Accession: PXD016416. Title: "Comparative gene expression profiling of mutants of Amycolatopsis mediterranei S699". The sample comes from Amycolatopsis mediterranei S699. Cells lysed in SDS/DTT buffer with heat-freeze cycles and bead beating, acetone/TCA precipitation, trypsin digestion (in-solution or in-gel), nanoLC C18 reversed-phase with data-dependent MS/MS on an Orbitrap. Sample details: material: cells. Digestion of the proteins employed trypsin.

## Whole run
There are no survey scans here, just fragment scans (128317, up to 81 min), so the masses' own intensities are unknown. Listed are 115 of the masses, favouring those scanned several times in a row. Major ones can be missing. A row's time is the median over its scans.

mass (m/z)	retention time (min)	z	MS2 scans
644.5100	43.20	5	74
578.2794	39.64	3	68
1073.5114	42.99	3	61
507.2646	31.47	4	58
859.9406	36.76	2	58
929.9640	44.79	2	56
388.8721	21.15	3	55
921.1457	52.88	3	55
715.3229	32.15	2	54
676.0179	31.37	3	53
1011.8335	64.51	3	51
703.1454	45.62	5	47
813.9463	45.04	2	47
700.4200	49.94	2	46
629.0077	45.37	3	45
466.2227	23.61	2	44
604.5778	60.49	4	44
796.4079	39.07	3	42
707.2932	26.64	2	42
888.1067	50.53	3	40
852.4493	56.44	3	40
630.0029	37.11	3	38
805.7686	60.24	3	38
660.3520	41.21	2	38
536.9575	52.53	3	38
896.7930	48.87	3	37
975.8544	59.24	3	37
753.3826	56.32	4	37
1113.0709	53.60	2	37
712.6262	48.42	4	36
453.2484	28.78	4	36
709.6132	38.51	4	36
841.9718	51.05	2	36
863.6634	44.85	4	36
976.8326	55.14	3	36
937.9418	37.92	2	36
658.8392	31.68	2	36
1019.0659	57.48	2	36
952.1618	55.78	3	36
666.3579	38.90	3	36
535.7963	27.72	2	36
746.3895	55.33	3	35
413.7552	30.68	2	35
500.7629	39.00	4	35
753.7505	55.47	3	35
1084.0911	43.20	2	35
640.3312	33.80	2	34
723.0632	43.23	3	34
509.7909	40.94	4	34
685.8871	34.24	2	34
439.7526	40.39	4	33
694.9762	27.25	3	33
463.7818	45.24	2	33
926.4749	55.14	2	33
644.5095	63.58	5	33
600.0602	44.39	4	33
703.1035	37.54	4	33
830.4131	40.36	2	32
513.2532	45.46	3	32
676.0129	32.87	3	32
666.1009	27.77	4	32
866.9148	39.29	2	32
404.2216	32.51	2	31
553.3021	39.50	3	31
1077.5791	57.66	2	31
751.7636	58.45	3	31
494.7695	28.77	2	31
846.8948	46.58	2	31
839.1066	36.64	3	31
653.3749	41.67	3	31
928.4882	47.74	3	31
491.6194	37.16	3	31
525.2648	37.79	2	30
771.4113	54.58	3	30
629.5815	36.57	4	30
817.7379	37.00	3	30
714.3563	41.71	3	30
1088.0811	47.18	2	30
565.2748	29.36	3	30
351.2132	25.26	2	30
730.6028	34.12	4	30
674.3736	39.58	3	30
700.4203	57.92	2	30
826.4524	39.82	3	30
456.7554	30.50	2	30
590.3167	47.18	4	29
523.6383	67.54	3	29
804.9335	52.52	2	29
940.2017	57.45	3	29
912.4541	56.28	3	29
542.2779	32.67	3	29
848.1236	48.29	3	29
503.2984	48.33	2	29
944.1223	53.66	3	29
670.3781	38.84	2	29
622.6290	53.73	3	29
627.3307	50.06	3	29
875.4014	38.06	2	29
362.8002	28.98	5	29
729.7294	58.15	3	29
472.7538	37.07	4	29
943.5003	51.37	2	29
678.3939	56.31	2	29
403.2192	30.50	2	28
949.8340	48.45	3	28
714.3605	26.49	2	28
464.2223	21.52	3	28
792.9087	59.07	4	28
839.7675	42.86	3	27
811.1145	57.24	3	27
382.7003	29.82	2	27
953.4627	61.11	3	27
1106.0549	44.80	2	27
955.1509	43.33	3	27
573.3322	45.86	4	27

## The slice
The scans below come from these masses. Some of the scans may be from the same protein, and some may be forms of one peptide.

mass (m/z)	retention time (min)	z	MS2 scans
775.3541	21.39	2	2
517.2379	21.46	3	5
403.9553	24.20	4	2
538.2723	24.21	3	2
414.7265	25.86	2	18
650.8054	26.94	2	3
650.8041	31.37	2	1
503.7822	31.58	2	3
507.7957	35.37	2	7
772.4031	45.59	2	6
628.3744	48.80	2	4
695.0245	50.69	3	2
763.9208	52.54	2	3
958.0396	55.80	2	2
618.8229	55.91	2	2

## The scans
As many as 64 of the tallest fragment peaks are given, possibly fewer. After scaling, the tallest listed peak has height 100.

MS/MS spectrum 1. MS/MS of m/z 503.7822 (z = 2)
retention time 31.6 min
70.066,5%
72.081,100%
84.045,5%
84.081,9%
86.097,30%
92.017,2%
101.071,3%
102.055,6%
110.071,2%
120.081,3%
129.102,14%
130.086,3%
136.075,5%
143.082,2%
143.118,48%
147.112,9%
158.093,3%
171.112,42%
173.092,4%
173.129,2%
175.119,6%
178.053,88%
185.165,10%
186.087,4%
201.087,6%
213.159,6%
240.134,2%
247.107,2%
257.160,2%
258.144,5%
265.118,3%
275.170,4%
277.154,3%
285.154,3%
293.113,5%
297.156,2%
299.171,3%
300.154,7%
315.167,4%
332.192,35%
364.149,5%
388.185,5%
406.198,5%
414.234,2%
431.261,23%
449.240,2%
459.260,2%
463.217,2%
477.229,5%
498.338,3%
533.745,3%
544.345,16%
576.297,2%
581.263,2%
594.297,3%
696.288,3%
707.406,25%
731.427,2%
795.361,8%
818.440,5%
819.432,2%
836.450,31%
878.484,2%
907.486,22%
Ion assignments: 147.112: y1 +K, 275.170: y2 +Q, 332.192: y3 +G, 431.261: y4 +V, 544.345: y5 +L, 707.406: y6 +Y, 836.450: y7 +E, 907.486: y8 +A, 171.112: b2 +VA, 300.154: b3 +E, 463.217: b4 +Y, 576.297: b5 +L, 129.102: y1-H2O, 130.086: y1-NH3, 257.160: y2-H2O, 258.144: y2-NH3, 315.167: y3-NH3, 414.234: y4-NH3, 818.440: y7-H2O, 143.118: a2, 158.093: int. GQ-CO, 173.092: int. AE-CO, 185.165: int. LV-CO, 186.087: int. GQ, 201.087: int. AE, 213.159: int. LV, 265.118: int. EY-CO, 277.154: int. YL, 285.154: int. VGQ, 293.113: int. EY, 364.149: int. AEY, 388.185: int. EYL-H2O, 406.198: int. EYL, 72.081: immonium V, 84.045: immonium E-H2O, 84.081: immonium K-NH3, 86.097: immonium L/I, 101.071: immonium Q, 102.055: immonium E, 136.075: immonium Y
Peptide: VAEYLVGQK, probability 99%

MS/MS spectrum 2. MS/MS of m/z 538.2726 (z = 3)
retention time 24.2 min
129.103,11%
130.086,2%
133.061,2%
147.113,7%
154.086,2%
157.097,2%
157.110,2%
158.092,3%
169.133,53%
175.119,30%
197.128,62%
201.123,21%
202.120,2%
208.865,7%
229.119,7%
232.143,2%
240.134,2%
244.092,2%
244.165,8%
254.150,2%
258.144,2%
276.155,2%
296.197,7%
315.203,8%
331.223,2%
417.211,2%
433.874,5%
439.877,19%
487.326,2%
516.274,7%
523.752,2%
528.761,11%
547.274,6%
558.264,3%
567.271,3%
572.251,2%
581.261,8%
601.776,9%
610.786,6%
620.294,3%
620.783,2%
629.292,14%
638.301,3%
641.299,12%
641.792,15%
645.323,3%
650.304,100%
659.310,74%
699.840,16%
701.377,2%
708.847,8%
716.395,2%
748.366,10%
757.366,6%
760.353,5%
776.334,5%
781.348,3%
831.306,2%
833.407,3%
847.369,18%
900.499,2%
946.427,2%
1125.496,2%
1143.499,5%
Ion assignments: 175.119: y1 +R, 331.223: y2 +R, 487.326: y3 +R, 244.165: y3++, 523.752: y8++, 567.271: y9++ +S, 610.786: y10++ +S, 659.310: y11++ +P, 439.877: y11+++, 708.847: y12++ +V, 757.366: y13++ +P, 197.128: b2 +VP, 296.197: b3 +V, 641.792: b12++, 157.110: y1-H2O, 158.092: y1-NH3, 558.264: y9-H2O++, 601.776: y10-H2O++, 650.304: y11-H2O++, 699.840: y12-H2O++, 748.366: y13-H2O++, 169.133: a2
Peptide: VPVPSSGEEEDRRR, probability 99%

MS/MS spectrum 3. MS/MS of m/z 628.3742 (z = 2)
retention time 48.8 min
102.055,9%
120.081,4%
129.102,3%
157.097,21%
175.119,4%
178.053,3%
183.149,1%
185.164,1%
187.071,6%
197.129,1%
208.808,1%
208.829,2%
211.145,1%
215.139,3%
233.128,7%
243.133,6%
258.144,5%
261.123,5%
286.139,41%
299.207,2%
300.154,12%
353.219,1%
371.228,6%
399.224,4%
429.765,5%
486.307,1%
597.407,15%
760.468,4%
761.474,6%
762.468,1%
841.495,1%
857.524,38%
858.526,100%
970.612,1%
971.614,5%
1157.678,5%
Ion assignments: 175.119: y1 +R, 597.407: y5, 299.207: y5++, 760.468: y6 +Y, 857.524: y7 +P, 970.612: y8 +L, 157.097: b2 +VG, 286.139: b3 +E, 399.224: b4 +L, 129.102: a2, 258.144: a3, 371.228: a4, 183.149: int. LP-CO, 187.071: int. GE, 211.145: int. LP, 215.139: int. EL-CO, 233.128: int. PY-CO, 243.133: int. EL, 261.123: int. PY, 300.154: int. GEL, 102.055: immonium E
Peptide: VGELPYPLIVR, probability 99%

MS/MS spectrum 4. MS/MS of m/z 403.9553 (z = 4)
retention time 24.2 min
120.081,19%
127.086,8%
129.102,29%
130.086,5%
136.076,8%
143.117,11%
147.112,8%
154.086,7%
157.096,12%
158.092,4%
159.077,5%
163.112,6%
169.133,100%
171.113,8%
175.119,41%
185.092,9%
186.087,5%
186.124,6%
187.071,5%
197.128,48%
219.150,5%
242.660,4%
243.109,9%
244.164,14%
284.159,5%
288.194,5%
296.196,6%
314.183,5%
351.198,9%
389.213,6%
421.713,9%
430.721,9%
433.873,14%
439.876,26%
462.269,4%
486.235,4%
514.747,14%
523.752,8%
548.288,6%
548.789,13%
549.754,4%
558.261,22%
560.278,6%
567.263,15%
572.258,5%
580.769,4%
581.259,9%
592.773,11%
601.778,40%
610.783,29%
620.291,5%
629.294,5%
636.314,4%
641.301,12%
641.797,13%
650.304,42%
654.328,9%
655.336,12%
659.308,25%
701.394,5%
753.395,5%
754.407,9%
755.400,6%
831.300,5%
Same neutral mass as scan 2, at another charge and at about the same time. The peaks in common include scan 2's b12++, y1, y3++, y8++, y9++, y10++, y11++ and y11+++.
Ion assignments: 175.119: y1 +R, 244.164: y3++ +RR, 163.112: y3+++, 430.721: y6++ +EED, 523.752: y8++ +GE, 567.263: y9++ +S, 610.783: y10++ +S, 659.308: y11++ +P, 439.876: y11+++, 197.128: b2 +VP, 296.196: b3 +V, 641.797: b12++, 158.092: y1-NH3, 421.713: y6-H2O++, 486.235: y7-H2O++, 514.747: y8-H2O++, 558.261: y9-H2O++, 601.778: y10-H2O++, 650.304: y11-H2O++, 462.269: b5-H2O, 169.133: a2, 157.096: int. PS-CO, 159.077: int. GE-CO, 185.092: int. PS, 187.071: int. GE, 284.159: int. VPS
Peptide: VPVPSSGEEEDRRR, probability 99%

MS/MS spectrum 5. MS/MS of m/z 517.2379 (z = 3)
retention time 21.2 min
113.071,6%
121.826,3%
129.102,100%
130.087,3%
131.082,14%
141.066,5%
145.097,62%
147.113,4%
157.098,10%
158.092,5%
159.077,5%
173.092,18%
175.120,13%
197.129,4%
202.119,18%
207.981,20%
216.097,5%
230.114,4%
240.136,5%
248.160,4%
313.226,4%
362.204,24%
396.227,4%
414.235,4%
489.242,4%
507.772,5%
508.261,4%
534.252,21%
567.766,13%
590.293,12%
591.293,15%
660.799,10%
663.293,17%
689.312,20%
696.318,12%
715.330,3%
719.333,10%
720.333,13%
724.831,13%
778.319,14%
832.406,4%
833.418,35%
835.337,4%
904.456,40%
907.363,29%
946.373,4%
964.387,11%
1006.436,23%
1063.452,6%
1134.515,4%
Ion assignments: 147.113: y1 +K, 248.160: y2 +T, 362.204: y4 +GG, 534.252: y6 +GD, 663.293: y7 +E, 778.319: y8 +D, 907.363: y9 +E, 1006.436: y10 +V, 567.766: y11++ +K, 660.799: y12++ +E[Carbamidomethyl], 689.312: y13++ +G, 724.831: y14++ +A, 173.092: b2 +TA, 230.114: b3 +G, 129.102: y1-H2O, 130.087: y1-NH3, 145.097: a2, 202.119: a3, 131.082: int. GT-CO, 141.066: int. GT-H2O, 159.077: int. GT, 216.097: int. GGT, 396.227: int. E[Carbamidomethyl]KV-H2O, 414.235: int. E[Carbamidomethyl]KV
Peptide: TAGE[Carbamidomethyl]KVEDEGDGGTK, probability 30% or TAGEKVE[Carbamidomethyl]DEGDGGTK, probability 30% or [Carbamidomethyl]-TAGEKVEDEGDGGTK, probability 15% or TAGEKVED[Carbamidomethyl]EGDGGTK, probability 15%
The doubt is over which residue is modified.

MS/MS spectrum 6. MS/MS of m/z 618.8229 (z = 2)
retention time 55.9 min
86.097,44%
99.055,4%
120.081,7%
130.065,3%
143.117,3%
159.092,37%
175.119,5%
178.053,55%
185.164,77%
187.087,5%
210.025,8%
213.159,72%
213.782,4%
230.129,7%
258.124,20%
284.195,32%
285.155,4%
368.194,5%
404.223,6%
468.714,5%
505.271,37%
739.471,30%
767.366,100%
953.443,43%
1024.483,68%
Ion assignments: 175.119: y1 +R, 404.223: y4 +ATG, 505.271: y5 +T, 767.366: y7 +FD, 953.443: y8 +W, 1024.483: y9 +A, 213.159: b2 +VL, 284.195: b3 +A, 468.714: y8-NH3++, 185.164: a2, 230.129: int. AW-CO, 258.124: int. AW, 86.097: immonium L/I, 120.081: immonium F, 159.092: immonium W
Peptide: VLAWFDTATGR, probability 99%

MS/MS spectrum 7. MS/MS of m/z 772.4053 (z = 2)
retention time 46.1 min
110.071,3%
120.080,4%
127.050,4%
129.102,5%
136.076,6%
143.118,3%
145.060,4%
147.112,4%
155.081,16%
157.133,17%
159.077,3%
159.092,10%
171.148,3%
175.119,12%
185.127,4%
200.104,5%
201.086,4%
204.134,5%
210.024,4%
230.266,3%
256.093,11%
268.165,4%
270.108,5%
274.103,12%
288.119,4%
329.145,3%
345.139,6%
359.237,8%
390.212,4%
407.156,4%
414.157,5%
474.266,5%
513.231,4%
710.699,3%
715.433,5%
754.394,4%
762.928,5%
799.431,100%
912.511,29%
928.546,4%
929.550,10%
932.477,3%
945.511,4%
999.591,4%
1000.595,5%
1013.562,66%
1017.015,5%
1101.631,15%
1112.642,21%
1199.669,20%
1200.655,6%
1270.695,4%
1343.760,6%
Ion assignments: 175.119: y1 +R, 359.237: y3 +AL, 474.266: y4 +D, 799.431: y7 +PLD, 912.511: y8 +L, 1013.562: y9 +T, 1112.642: y10 +V, 1199.669: y11 +S, 1270.695: y12 +A, 145.060: b2 +GS, 274.103: b3 +E, 345.139: b4 +A, 127.050: b2-H2O, 256.093: b3-H2O, 414.157: b5-H2O, 513.231: b6-H2O, 157.133: int. AL-CO, 159.077: int. AS, 185.127: int. AL, 201.086: int. EA, 270.108: int. SEA-H2O, 288.119: int. SEA
Peptide: GSEASVTLPLDDALR, probability 99%

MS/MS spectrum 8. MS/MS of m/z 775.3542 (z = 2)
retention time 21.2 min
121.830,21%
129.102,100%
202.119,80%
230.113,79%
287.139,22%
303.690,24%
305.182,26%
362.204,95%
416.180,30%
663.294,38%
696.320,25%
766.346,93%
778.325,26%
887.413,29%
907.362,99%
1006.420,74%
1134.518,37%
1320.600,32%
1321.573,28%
Ion assignments: 305.182: y3 +GTK, 362.204: y4 +G, 663.294: y7 +EGD, 778.325: y8 +D, 907.362: y9 +E, 1006.420: y10 +V, 1134.518: y11 +K, 1320.600: y13 +GE, 696.320: y14++ +A, 230.113: b2 +[Carbamidomethyl]-TA, 287.139: b3 +G, 416.180: b4 +E, 887.413: b8, 129.102: y1-H2O, 202.119: a2, 766.346: precursor-H2O++
Peptide: [Carbamidomethyl]-TAGEKVEDEGDGGTK, probability 85% or something else, probability 15%

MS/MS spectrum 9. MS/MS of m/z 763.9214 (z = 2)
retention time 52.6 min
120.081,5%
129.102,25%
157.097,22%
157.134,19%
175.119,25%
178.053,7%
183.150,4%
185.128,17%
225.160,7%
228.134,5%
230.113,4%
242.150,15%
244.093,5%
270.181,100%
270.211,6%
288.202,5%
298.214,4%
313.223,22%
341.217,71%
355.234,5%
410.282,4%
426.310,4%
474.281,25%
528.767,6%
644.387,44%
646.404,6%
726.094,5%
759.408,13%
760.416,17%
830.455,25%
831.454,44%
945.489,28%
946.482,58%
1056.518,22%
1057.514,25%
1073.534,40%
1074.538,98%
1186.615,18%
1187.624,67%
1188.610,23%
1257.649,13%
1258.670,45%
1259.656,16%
Ion assignments: 175.119: y1 +R, 288.202: y2 +L, 474.281: y3 +W, 644.387: y5 +GI, 759.408: y6 +D, 830.455: y7 +A, 945.489: y8 +D, 1073.534: y9 +Q, 1186.615: y10 +I, 1257.649: y11 +A, 157.097: b2 +GV, 270.181: b3 +L, 341.217: b4 +A, 1056.518: y9-NH3, 129.102: a2, 313.223: a4, 157.134: int. LA-CO, 185.128: int. LA, 242.150: int. IQ, 244.093: int. QD, 298.214: int. LAI, 1057.514: y9-NH3 isotope
Peptide: GVLAIQDADGIWLR, probability 99%

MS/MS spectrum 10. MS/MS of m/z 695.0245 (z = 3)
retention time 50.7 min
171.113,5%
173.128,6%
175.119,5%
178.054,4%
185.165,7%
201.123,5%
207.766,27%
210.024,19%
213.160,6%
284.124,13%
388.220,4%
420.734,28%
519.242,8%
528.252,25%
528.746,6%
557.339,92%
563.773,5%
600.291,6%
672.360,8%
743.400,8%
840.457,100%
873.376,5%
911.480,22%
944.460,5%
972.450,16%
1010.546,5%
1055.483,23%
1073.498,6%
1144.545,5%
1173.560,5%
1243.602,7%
Ion assignments: 175.119: y1 +R, 557.339: y5, 672.360: y6 +D, 743.400: y7 +A, 840.457: y8 +P, 420.734: y8++, 911.480: y9 +A, 1010.546: y10 +V, 873.376: b8, 972.450: b9 +V, 1073.498: b10 +T, 1243.602: b12 +VA, 1055.483: b10-H2O, 528.252: b10-H2O++, 528.746: b10-NH3++, 944.460: a9, 171.113: int. VA, 173.128: int. VT-CO, 201.123: int. VT, 284.124: int. PAD
Peptide: AGTDGREWVTVAPADPATLR, probability 90%

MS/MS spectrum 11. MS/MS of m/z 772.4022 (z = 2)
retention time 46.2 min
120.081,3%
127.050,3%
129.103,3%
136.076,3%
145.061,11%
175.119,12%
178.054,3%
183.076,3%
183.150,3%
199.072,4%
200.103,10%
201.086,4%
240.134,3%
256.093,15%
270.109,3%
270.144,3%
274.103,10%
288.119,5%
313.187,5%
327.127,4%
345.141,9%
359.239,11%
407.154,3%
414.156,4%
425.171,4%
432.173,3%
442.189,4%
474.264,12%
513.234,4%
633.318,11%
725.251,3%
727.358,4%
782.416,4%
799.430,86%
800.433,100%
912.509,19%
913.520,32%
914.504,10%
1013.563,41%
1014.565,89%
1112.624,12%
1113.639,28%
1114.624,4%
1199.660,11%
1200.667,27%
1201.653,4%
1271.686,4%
Same precursor as scan 7 and at about the same time. Shared peaks include that scan's y1, y3, y4, y7, y8, y9, y10 and y11.
Ion assignments: 175.119: y1 +R, 359.239: y3 +AL, 474.264: y4 +D, 799.430: y7 +PLD, 912.509: y8 +L, 1013.563: y9 +T, 1112.624: y10 +V, 1199.660: y11 +S, 145.061: b2 +GS, 274.103: b3 +E, 345.141: b4 +A, 432.173: b5 +S, 127.050: b2-H2O, 256.093: b3-H2O, 327.127: b4-H2O, 414.156: b5-H2O, 513.234: b6-H2O, 727.358: b8-H2O, 183.076: int. EA-H2O, 201.086: int. EA, 270.109: int. SEA-H2O, 288.119: int. SEA
Peptide: GSEASVTLPLDDALR, probability 99%

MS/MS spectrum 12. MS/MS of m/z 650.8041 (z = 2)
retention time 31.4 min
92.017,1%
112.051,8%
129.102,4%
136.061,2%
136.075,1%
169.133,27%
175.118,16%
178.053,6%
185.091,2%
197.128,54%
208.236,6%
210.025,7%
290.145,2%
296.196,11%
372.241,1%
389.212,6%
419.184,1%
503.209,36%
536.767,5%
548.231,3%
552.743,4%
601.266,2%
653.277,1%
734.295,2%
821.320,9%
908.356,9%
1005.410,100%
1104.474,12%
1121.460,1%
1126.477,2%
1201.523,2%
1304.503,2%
Against scan 4, the neutral mass is about 312.20 Da lighter. Recurring here: that scan's b2, b3 and y1. Moved by the same mass, divided by the ion's charge: scan 4's y11++ to 503.209 (y9++ here).
Ion assignments: 175.118: y1 +R, 290.145: y2 +D, 419.184: y3 +E, 548.231: y4 +E, 734.295: y6 +GE, 821.320: y7 +S, 908.356: y8 +S, 1005.410: y9 +P, 503.209: y9++, 1104.474: y10 +V, 552.743: y10++, 1201.523: y11 +P, 601.266: y11++, 197.128: b2 +VP, 296.196: b3 +V, 1126.477: b11, 169.133: a2, 185.091: int. PS
Peptide: VPVPSSGEEEDR, probability 99%

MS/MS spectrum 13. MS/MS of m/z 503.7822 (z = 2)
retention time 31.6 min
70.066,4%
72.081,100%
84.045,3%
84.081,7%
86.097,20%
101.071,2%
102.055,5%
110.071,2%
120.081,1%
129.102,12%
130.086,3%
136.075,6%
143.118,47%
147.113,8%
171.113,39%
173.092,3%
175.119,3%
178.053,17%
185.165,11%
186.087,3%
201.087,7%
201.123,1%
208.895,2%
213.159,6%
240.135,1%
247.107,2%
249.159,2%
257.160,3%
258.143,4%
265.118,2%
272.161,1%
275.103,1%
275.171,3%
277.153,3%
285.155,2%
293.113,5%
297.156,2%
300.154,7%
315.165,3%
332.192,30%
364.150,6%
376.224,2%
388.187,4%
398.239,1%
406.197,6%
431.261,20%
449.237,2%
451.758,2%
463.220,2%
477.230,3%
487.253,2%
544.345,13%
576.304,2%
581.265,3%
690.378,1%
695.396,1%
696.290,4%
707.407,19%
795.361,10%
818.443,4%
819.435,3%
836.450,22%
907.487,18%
The same precursor as scan 1 and at about the same time. The peaks in common include that scan's y1, y2, y3, y4, y5, y6, y7 and y8.
Ion assignments: 147.113: y1 +K, 275.171: y2 +Q, 332.192: y3 +G, 431.261: y4 +V, 544.345: y5 +L, 707.407: y6 +Y, 836.450: y7 +E, 907.487: y8 +A, 171.113: b2 +VA, 300.154: b3 +E, 463.220: b4 +Y, 576.304: b5 +L, 129.102: y1-H2O, 130.086: y1-NH3, 257.160: y2-H2O, 258.143: y2-NH3, 315.165: y3-NH3, 690.378: y6-NH3, 818.443: y7-H2O, 143.118: a2, 272.161: a3, 173.092: int. AE-CO, 185.165: int. LV-CO, 186.087: int. GQ, 201.087: int. AE, 213.159: int. LV, 249.159: int. YL-CO, 265.118: int. EY-CO, 275.103: int. EY-H2O, 277.153: int. YL, 285.155: int. VGQ, 293.113: int. EY, 364.150: int. AEY, 376.224: int. YLV, 388.187: int. EYL-H2O, 398.239: int. LVGQ, 406.197: int. EYL, 72.081: immonium V, 84.045: immonium E-H2O, 84.081: immonium K-NH3, 86.097: immonium L/I, 101.071: immonium Q, 102.055: immonium E, 136.075: immonium Y
Peptide: VAEYLVGQK, probability 99%

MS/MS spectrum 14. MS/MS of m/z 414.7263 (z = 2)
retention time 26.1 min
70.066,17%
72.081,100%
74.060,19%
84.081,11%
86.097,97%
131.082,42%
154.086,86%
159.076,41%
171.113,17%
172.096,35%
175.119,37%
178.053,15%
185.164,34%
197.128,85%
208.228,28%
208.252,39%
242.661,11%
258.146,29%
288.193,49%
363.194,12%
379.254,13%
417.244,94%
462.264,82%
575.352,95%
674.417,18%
Ion assignments: nothing assigned
Peptide: unidentified

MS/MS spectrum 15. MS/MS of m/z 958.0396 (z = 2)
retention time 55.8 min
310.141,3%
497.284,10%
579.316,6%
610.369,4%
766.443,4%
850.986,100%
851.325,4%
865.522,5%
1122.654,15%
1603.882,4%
Ion assignments: 497.284: y5, 610.369: y6 +L, 766.443: y8 +GV, 865.522: y9 +V, 1122.654: y12 +SAV, 850.986: y18++, 310.141: int. PPD, 579.316: int. PPDGLV
Peptide: DVPPDGLVSAVVGVLPAGPR, probability 90%

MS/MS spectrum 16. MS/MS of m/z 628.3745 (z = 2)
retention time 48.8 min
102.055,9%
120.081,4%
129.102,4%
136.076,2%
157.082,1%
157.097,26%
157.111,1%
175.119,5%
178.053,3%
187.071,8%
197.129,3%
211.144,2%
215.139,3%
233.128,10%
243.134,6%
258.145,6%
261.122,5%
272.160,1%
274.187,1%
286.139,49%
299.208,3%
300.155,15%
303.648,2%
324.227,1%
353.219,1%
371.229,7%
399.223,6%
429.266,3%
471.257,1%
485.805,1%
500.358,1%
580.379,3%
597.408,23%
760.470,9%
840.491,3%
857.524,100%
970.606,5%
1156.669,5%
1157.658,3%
The same precursor as scan 3 and at about the same time. Shared peaks include that scan's b3, b4, y1, y5, y5++, y6, y7 and y8.
Ion assignments: 175.119: y1 +R, 274.187: y2 +V, 500.358: y4 +LI, 597.408: y5 +P, 299.208: y5++, 760.470: y6 +Y, 857.524: y7 +P, 429.266: y7++, 970.606: y8 +L, 485.805: y8++, 1156.669: y10 +GE, 157.097: b2 +VG, 286.139: b3 +E, 399.223: b4 +L, 580.379: y5-NH3, 840.491: y7-NH3, 129.102: a2, 258.145: a3, 371.229: a4, 187.071: int. GE, 211.144: int. LP, 215.139: int. EL-CO, 233.128: int. PY-CO, 243.134: int. EL, 261.122: int. PY, 300.155: int. GEL, 324.227: int. PLI, 471.257: int. LPYP, 102.055: immonium E, 136.076: immonium Y
Peptide: VGELPYPLIVR, probability 99%

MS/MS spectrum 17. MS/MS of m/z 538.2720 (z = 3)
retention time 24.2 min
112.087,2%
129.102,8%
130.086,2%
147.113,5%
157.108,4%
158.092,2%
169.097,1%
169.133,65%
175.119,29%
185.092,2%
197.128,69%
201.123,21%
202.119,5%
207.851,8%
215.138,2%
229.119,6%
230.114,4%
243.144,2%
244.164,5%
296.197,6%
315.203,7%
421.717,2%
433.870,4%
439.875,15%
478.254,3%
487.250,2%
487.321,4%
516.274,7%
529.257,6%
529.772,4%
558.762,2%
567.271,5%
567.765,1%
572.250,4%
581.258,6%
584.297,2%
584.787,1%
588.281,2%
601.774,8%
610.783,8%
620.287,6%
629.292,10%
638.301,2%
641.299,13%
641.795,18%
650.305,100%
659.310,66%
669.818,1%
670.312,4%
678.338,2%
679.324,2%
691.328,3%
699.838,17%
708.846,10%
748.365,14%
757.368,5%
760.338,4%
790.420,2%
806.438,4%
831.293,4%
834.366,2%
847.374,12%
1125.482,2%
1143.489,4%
Same precursor as scan 2 and at about the same time. The peaks in common include scan 2's y3, y3++, y9++, y10++, y11++, y11+++, y12++ and y13++.
Ion assignments: 175.119: y1 +R, 487.321: y3 +RR, 244.164: y3++, 567.271: y9++, 610.783: y10++ +S, 659.310: y11++ +P, 439.875: y11+++, 708.846: y12++ +V, 757.368: y13++ +P, 197.128: b2 +VP, 296.197: b3 +V, 641.795: b12++, 157.108: y1-H2O, 158.092: y1-NH3, 421.717: y6-H2O++, 601.774: y10-H2O++, 650.305: y11-H2O++, 699.838: y12-H2O++, 748.365: y13-H2O++, 169.133: a2, 185.092: int. PS, 112.087: immonium R-NH3
Peptide: VPVPSSGEEEDRRR, probability 99%

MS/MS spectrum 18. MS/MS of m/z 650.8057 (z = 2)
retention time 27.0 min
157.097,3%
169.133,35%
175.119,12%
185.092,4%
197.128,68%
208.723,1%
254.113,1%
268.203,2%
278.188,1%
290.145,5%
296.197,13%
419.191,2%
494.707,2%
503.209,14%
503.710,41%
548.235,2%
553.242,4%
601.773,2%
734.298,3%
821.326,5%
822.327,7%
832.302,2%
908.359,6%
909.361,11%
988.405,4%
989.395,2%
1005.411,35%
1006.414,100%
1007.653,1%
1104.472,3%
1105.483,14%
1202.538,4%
The same precursor as scan 12, but 4 min earlier. Recurring here: scan 12's y3, y4, y6, y7, y8, y9, y9++ and y10.
Ion assignments: 175.119: y1 +R, 290.145: y2 +D, 419.191: y3 +E, 548.235: y4 +E, 734.298: y6 +GE, 821.326: y7 +S, 908.359: y8 +S, 1005.411: y9 +P, 503.209: y9++, 1104.472: y10 +V, 197.128: b2 +VP, 296.197: b3 +V, 278.188: b3-H2O, 169.133: a2, 268.203: a3, 157.097: int. PS-CO, 185.092: int. PS
Peptide: VPVPSSGEEEDR, probability 99%

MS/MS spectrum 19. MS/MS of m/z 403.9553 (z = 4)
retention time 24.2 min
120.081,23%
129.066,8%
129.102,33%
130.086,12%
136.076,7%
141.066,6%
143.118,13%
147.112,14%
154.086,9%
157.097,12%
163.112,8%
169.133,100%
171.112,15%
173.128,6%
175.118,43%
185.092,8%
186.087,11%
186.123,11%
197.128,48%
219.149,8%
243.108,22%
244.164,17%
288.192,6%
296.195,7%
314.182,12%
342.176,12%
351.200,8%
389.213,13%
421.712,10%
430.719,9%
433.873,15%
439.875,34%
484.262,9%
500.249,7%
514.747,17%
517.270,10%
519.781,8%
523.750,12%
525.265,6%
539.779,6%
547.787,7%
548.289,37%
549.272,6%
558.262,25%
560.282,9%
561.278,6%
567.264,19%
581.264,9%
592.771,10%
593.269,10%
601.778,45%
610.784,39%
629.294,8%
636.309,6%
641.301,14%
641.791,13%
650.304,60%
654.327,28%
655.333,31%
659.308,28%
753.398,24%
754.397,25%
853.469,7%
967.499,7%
Same precursor as scan 4 and at about the same time. Recurring here: scan 4's y3++, y3+++, y6++, y8++, y9++, y10++, y11++ and y11+++.
Ion assignments: 175.118: y1 +R, 244.164: y3++ +RR, 163.112: y3+++, 430.719: y6++ +EED, 523.750: y8++ +GE, 567.264: y9++ +S, 610.784: y10++ +S, 659.308: y11++ +P, 439.875: y11+++, 197.128: b2 +VP, 296.195: b3 +V, 641.791: b12++, 421.712: y6-H2O++, 514.747: y8-H2O++, 558.262: y9-H2O++, 601.778: y10-H2O++, 650.304: y11-H2O++, 169.133: a2, 157.097: int. PS-CO, 185.092: int. PS, 525.265: int. PVPSSG
Peptide: VPVPSSGEEEDRRR, probability 99%
Likely also present: LGANVVHQGNAK [z=3] - 147.112: y1, 171.112: b2, 389.213: y4, 517.270: y5, 654.327: y6, 753.398: y7

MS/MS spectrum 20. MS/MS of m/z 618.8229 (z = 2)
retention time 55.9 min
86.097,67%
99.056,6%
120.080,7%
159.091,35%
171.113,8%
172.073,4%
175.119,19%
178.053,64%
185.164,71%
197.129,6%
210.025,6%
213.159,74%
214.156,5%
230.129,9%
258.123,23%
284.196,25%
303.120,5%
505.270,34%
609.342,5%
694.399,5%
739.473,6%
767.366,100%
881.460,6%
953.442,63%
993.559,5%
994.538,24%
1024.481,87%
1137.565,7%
Same precursor as scan 6 and at about the same time. The peaks in common include that scan's b2, b3, y1, y5, y7, y8 and y9.
Ion assignments: 175.119: y1 +R, 505.270: y5, 767.366: y7 +FD, 953.442: y8 +W, 1024.481: y9 +A, 1137.565: y10 +L, 213.159: b2 +VL, 284.196: b3 +A, 185.164: a2, 230.129: int. AW-CO, 258.123: int. AW, 86.097: immonium L/I, 120.080: immonium F, 159.091: immonium W
Peptide: VLAWFDTATGR, probability 99%

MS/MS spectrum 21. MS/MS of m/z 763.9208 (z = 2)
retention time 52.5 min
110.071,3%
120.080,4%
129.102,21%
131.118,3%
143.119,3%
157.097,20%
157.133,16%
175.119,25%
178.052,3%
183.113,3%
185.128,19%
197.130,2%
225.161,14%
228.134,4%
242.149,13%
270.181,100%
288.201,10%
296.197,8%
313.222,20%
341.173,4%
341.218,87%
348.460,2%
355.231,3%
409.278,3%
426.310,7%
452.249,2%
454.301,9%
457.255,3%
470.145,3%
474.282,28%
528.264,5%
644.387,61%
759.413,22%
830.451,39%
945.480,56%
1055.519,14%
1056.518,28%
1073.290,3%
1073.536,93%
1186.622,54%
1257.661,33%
Same precursor as scan 9 and at about the same time. Shared peaks include that scan's y3, y5, y6, y7, y8, y9, y10 and y11.
Ion assignments: 175.119: y1 +R, 288.201: y2 +L, 474.282: y3 +W, 644.387: y5 +GI, 759.413: y6 +D, 830.451: y7 +A, 945.480: y8 +D, 1073.536: y9 +Q, 1186.622: y10 +I, 1257.661: y11 +A, 157.097: b2 +GV, 270.181: b3 +L, 341.218: b4 +A, 454.301: b5 +I, 457.255: y3-NH3, 1055.519: y9-H2O, 1056.518: y9-NH3, 528.264: y9-H2O++, 129.102: a2, 313.222: a4, 426.310: a5, 157.133: int. LA-CO, 185.128: int. LA, 242.149: int. IQ
Peptide: GVLAIQDADGIWLR, probability 99%

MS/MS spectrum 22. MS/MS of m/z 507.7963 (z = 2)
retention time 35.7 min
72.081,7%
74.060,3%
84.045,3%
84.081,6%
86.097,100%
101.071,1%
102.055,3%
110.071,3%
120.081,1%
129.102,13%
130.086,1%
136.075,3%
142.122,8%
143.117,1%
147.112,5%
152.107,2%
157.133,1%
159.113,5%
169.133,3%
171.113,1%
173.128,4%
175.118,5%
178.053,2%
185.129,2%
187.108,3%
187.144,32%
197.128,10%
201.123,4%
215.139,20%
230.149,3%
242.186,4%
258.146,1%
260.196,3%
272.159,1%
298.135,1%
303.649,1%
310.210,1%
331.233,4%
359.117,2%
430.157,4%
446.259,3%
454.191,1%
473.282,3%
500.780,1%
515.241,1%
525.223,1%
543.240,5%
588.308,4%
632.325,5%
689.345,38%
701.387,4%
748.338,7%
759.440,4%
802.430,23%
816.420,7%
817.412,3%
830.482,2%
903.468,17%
Ion assignments: nothing assigned
Peptide: no reliable match
Part of the spectrum fits: ITIGGEDALK [z=2] - 147.112: y1, 215.139: b2, 260.196: y2, 331.233: y3, 446.259: y4, 632.325: y6, 689.345: y7, 802.430: y8

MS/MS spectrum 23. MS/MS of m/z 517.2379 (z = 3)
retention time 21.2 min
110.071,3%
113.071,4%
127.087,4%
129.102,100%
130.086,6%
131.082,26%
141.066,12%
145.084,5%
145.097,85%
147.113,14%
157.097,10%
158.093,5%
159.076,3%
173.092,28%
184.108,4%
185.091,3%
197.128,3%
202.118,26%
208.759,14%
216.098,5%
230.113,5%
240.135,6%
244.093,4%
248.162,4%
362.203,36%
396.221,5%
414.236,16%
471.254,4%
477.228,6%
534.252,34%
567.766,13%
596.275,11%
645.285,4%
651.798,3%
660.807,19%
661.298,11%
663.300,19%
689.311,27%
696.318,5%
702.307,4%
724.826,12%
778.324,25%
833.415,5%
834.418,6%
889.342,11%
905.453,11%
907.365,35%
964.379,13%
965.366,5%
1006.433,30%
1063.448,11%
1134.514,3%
The same neutral mass as scan 8, in a different charge state and at about the same time. A modification may sit on another residue here, which would move the fragments between the two sites. Shared peaks include scan 8's y4, y7, y8, y9, y10 and y11.
Ion assignments: 147.113: y1 +K, 248.162: y2 +T, 362.203: y4 +GG, 477.228: y5 +D, 534.252: y6 +G, 663.300: y7 +E, 778.324: y8 +D, 907.365: y9 +E, 1006.433: y10 +V, 1134.514: y11 +K, 567.766: y11++, 660.807: y12++ +E[Carbamidomethyl], 689.311: y13++ +G, 724.826: y14++ +A, 173.092: b2 +TA, 230.113: b3 +G, 702.307: b14++, 129.102: y1-H2O, 130.086: y1-NH3, 645.285: y7-H2O, 889.342: y9-H2O, 651.798: y12-H2O++, 145.097: a2, 202.118: a3, 131.082: int. GT-CO, 141.066: int. GT-H2O, 159.076: int. GT, 216.098: int. GGT, 244.093: int. GE[Carbamidomethyl], 396.221: int. E[Carbamidomethyl]KV-H2O, 414.236: int. E[Carbamidomethyl]KV, 471.254: int. GE[Carbamidomethyl]KV
Peptide: TAGE[Carbamidomethyl]KVEDEGDGGTK, probability 50% or [Carbamidomethyl]-TAGEKVEDEGDGGTK, probability 30% or something else, probability 20%
The doubt is over which residue is modified.

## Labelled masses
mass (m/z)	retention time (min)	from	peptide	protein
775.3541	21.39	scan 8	[Carbamidomethyl]-TAGEKVEDEGDGGTK	Electron transfer flavoprotein subunit beta (A0A9R0U750)
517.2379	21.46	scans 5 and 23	TAGE[Carbamidomethyl]KVEDEGDGGTK (site uncertain)	Electron transfer flavoprotein subunit beta (A0A9R0U750)
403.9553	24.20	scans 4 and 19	VPVPSSGEEEDRRR	ESX secretion-associated protein EspG (A0A9R0UE16)
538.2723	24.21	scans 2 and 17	VPVPSSGEEEDRRR	ESX secretion-associated protein EspG (A0A9R0UE16)
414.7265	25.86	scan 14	unknown	-
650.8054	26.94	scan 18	VPVPSSGEEEDR	ESX secretion-associated protein EspG (A0A9R0UE16)
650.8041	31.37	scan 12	VPVPSSGEEEDR	ESX secretion-associated protein EspG (A0A9R0UE16)
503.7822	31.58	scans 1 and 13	VAEYLVGQK	Electron transfer flavoprotein subunit beta (A0A9R0U750)
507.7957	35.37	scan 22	unknown	-
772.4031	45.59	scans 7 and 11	GSEASVTLPLDDALR	ESX secretion-associated protein EspG (A0A9R0UE16)
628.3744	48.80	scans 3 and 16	VGELPYPLIVR	ESX secretion-associated protein EspG (A0A9R0UE16)
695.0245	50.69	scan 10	AGTDGREWVTVAPADPATLR	ESX secretion-associated protein EspG (A0A9R0UE16)
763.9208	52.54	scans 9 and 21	GVLAIQDADGIWLR	ESX secretion-associated protein EspG (A0A9R0UE16)
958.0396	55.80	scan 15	DVPPDGLVSAVVGVLPAGPR	ESX secretion-associated protein EspG (A0A9R0UE16)
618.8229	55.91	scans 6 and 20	VLAWFDTATGR	ESX secretion-associated protein EspG (A0A9R0UE16)

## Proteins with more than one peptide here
- Scans 1, 5, 8, 13 and 23: 2 peptides of Electron transfer flavoprotein subunit beta (RAM_08400, A0A9R0U750). These scans cover residues 236-259 of its 261 residues.
- Scans 2, 3, 4, 6, 7, 9, 10, 11, 12, 15, 16, 17, 18, 19, 20 and 21: 8 peptides of ESX secretion-associated protein EspG (RAM_44890, A0A9R0UE16). These scans cover residues 20-30, 104-152, 158-171, 221-231 and 238-257 of its 272 residues.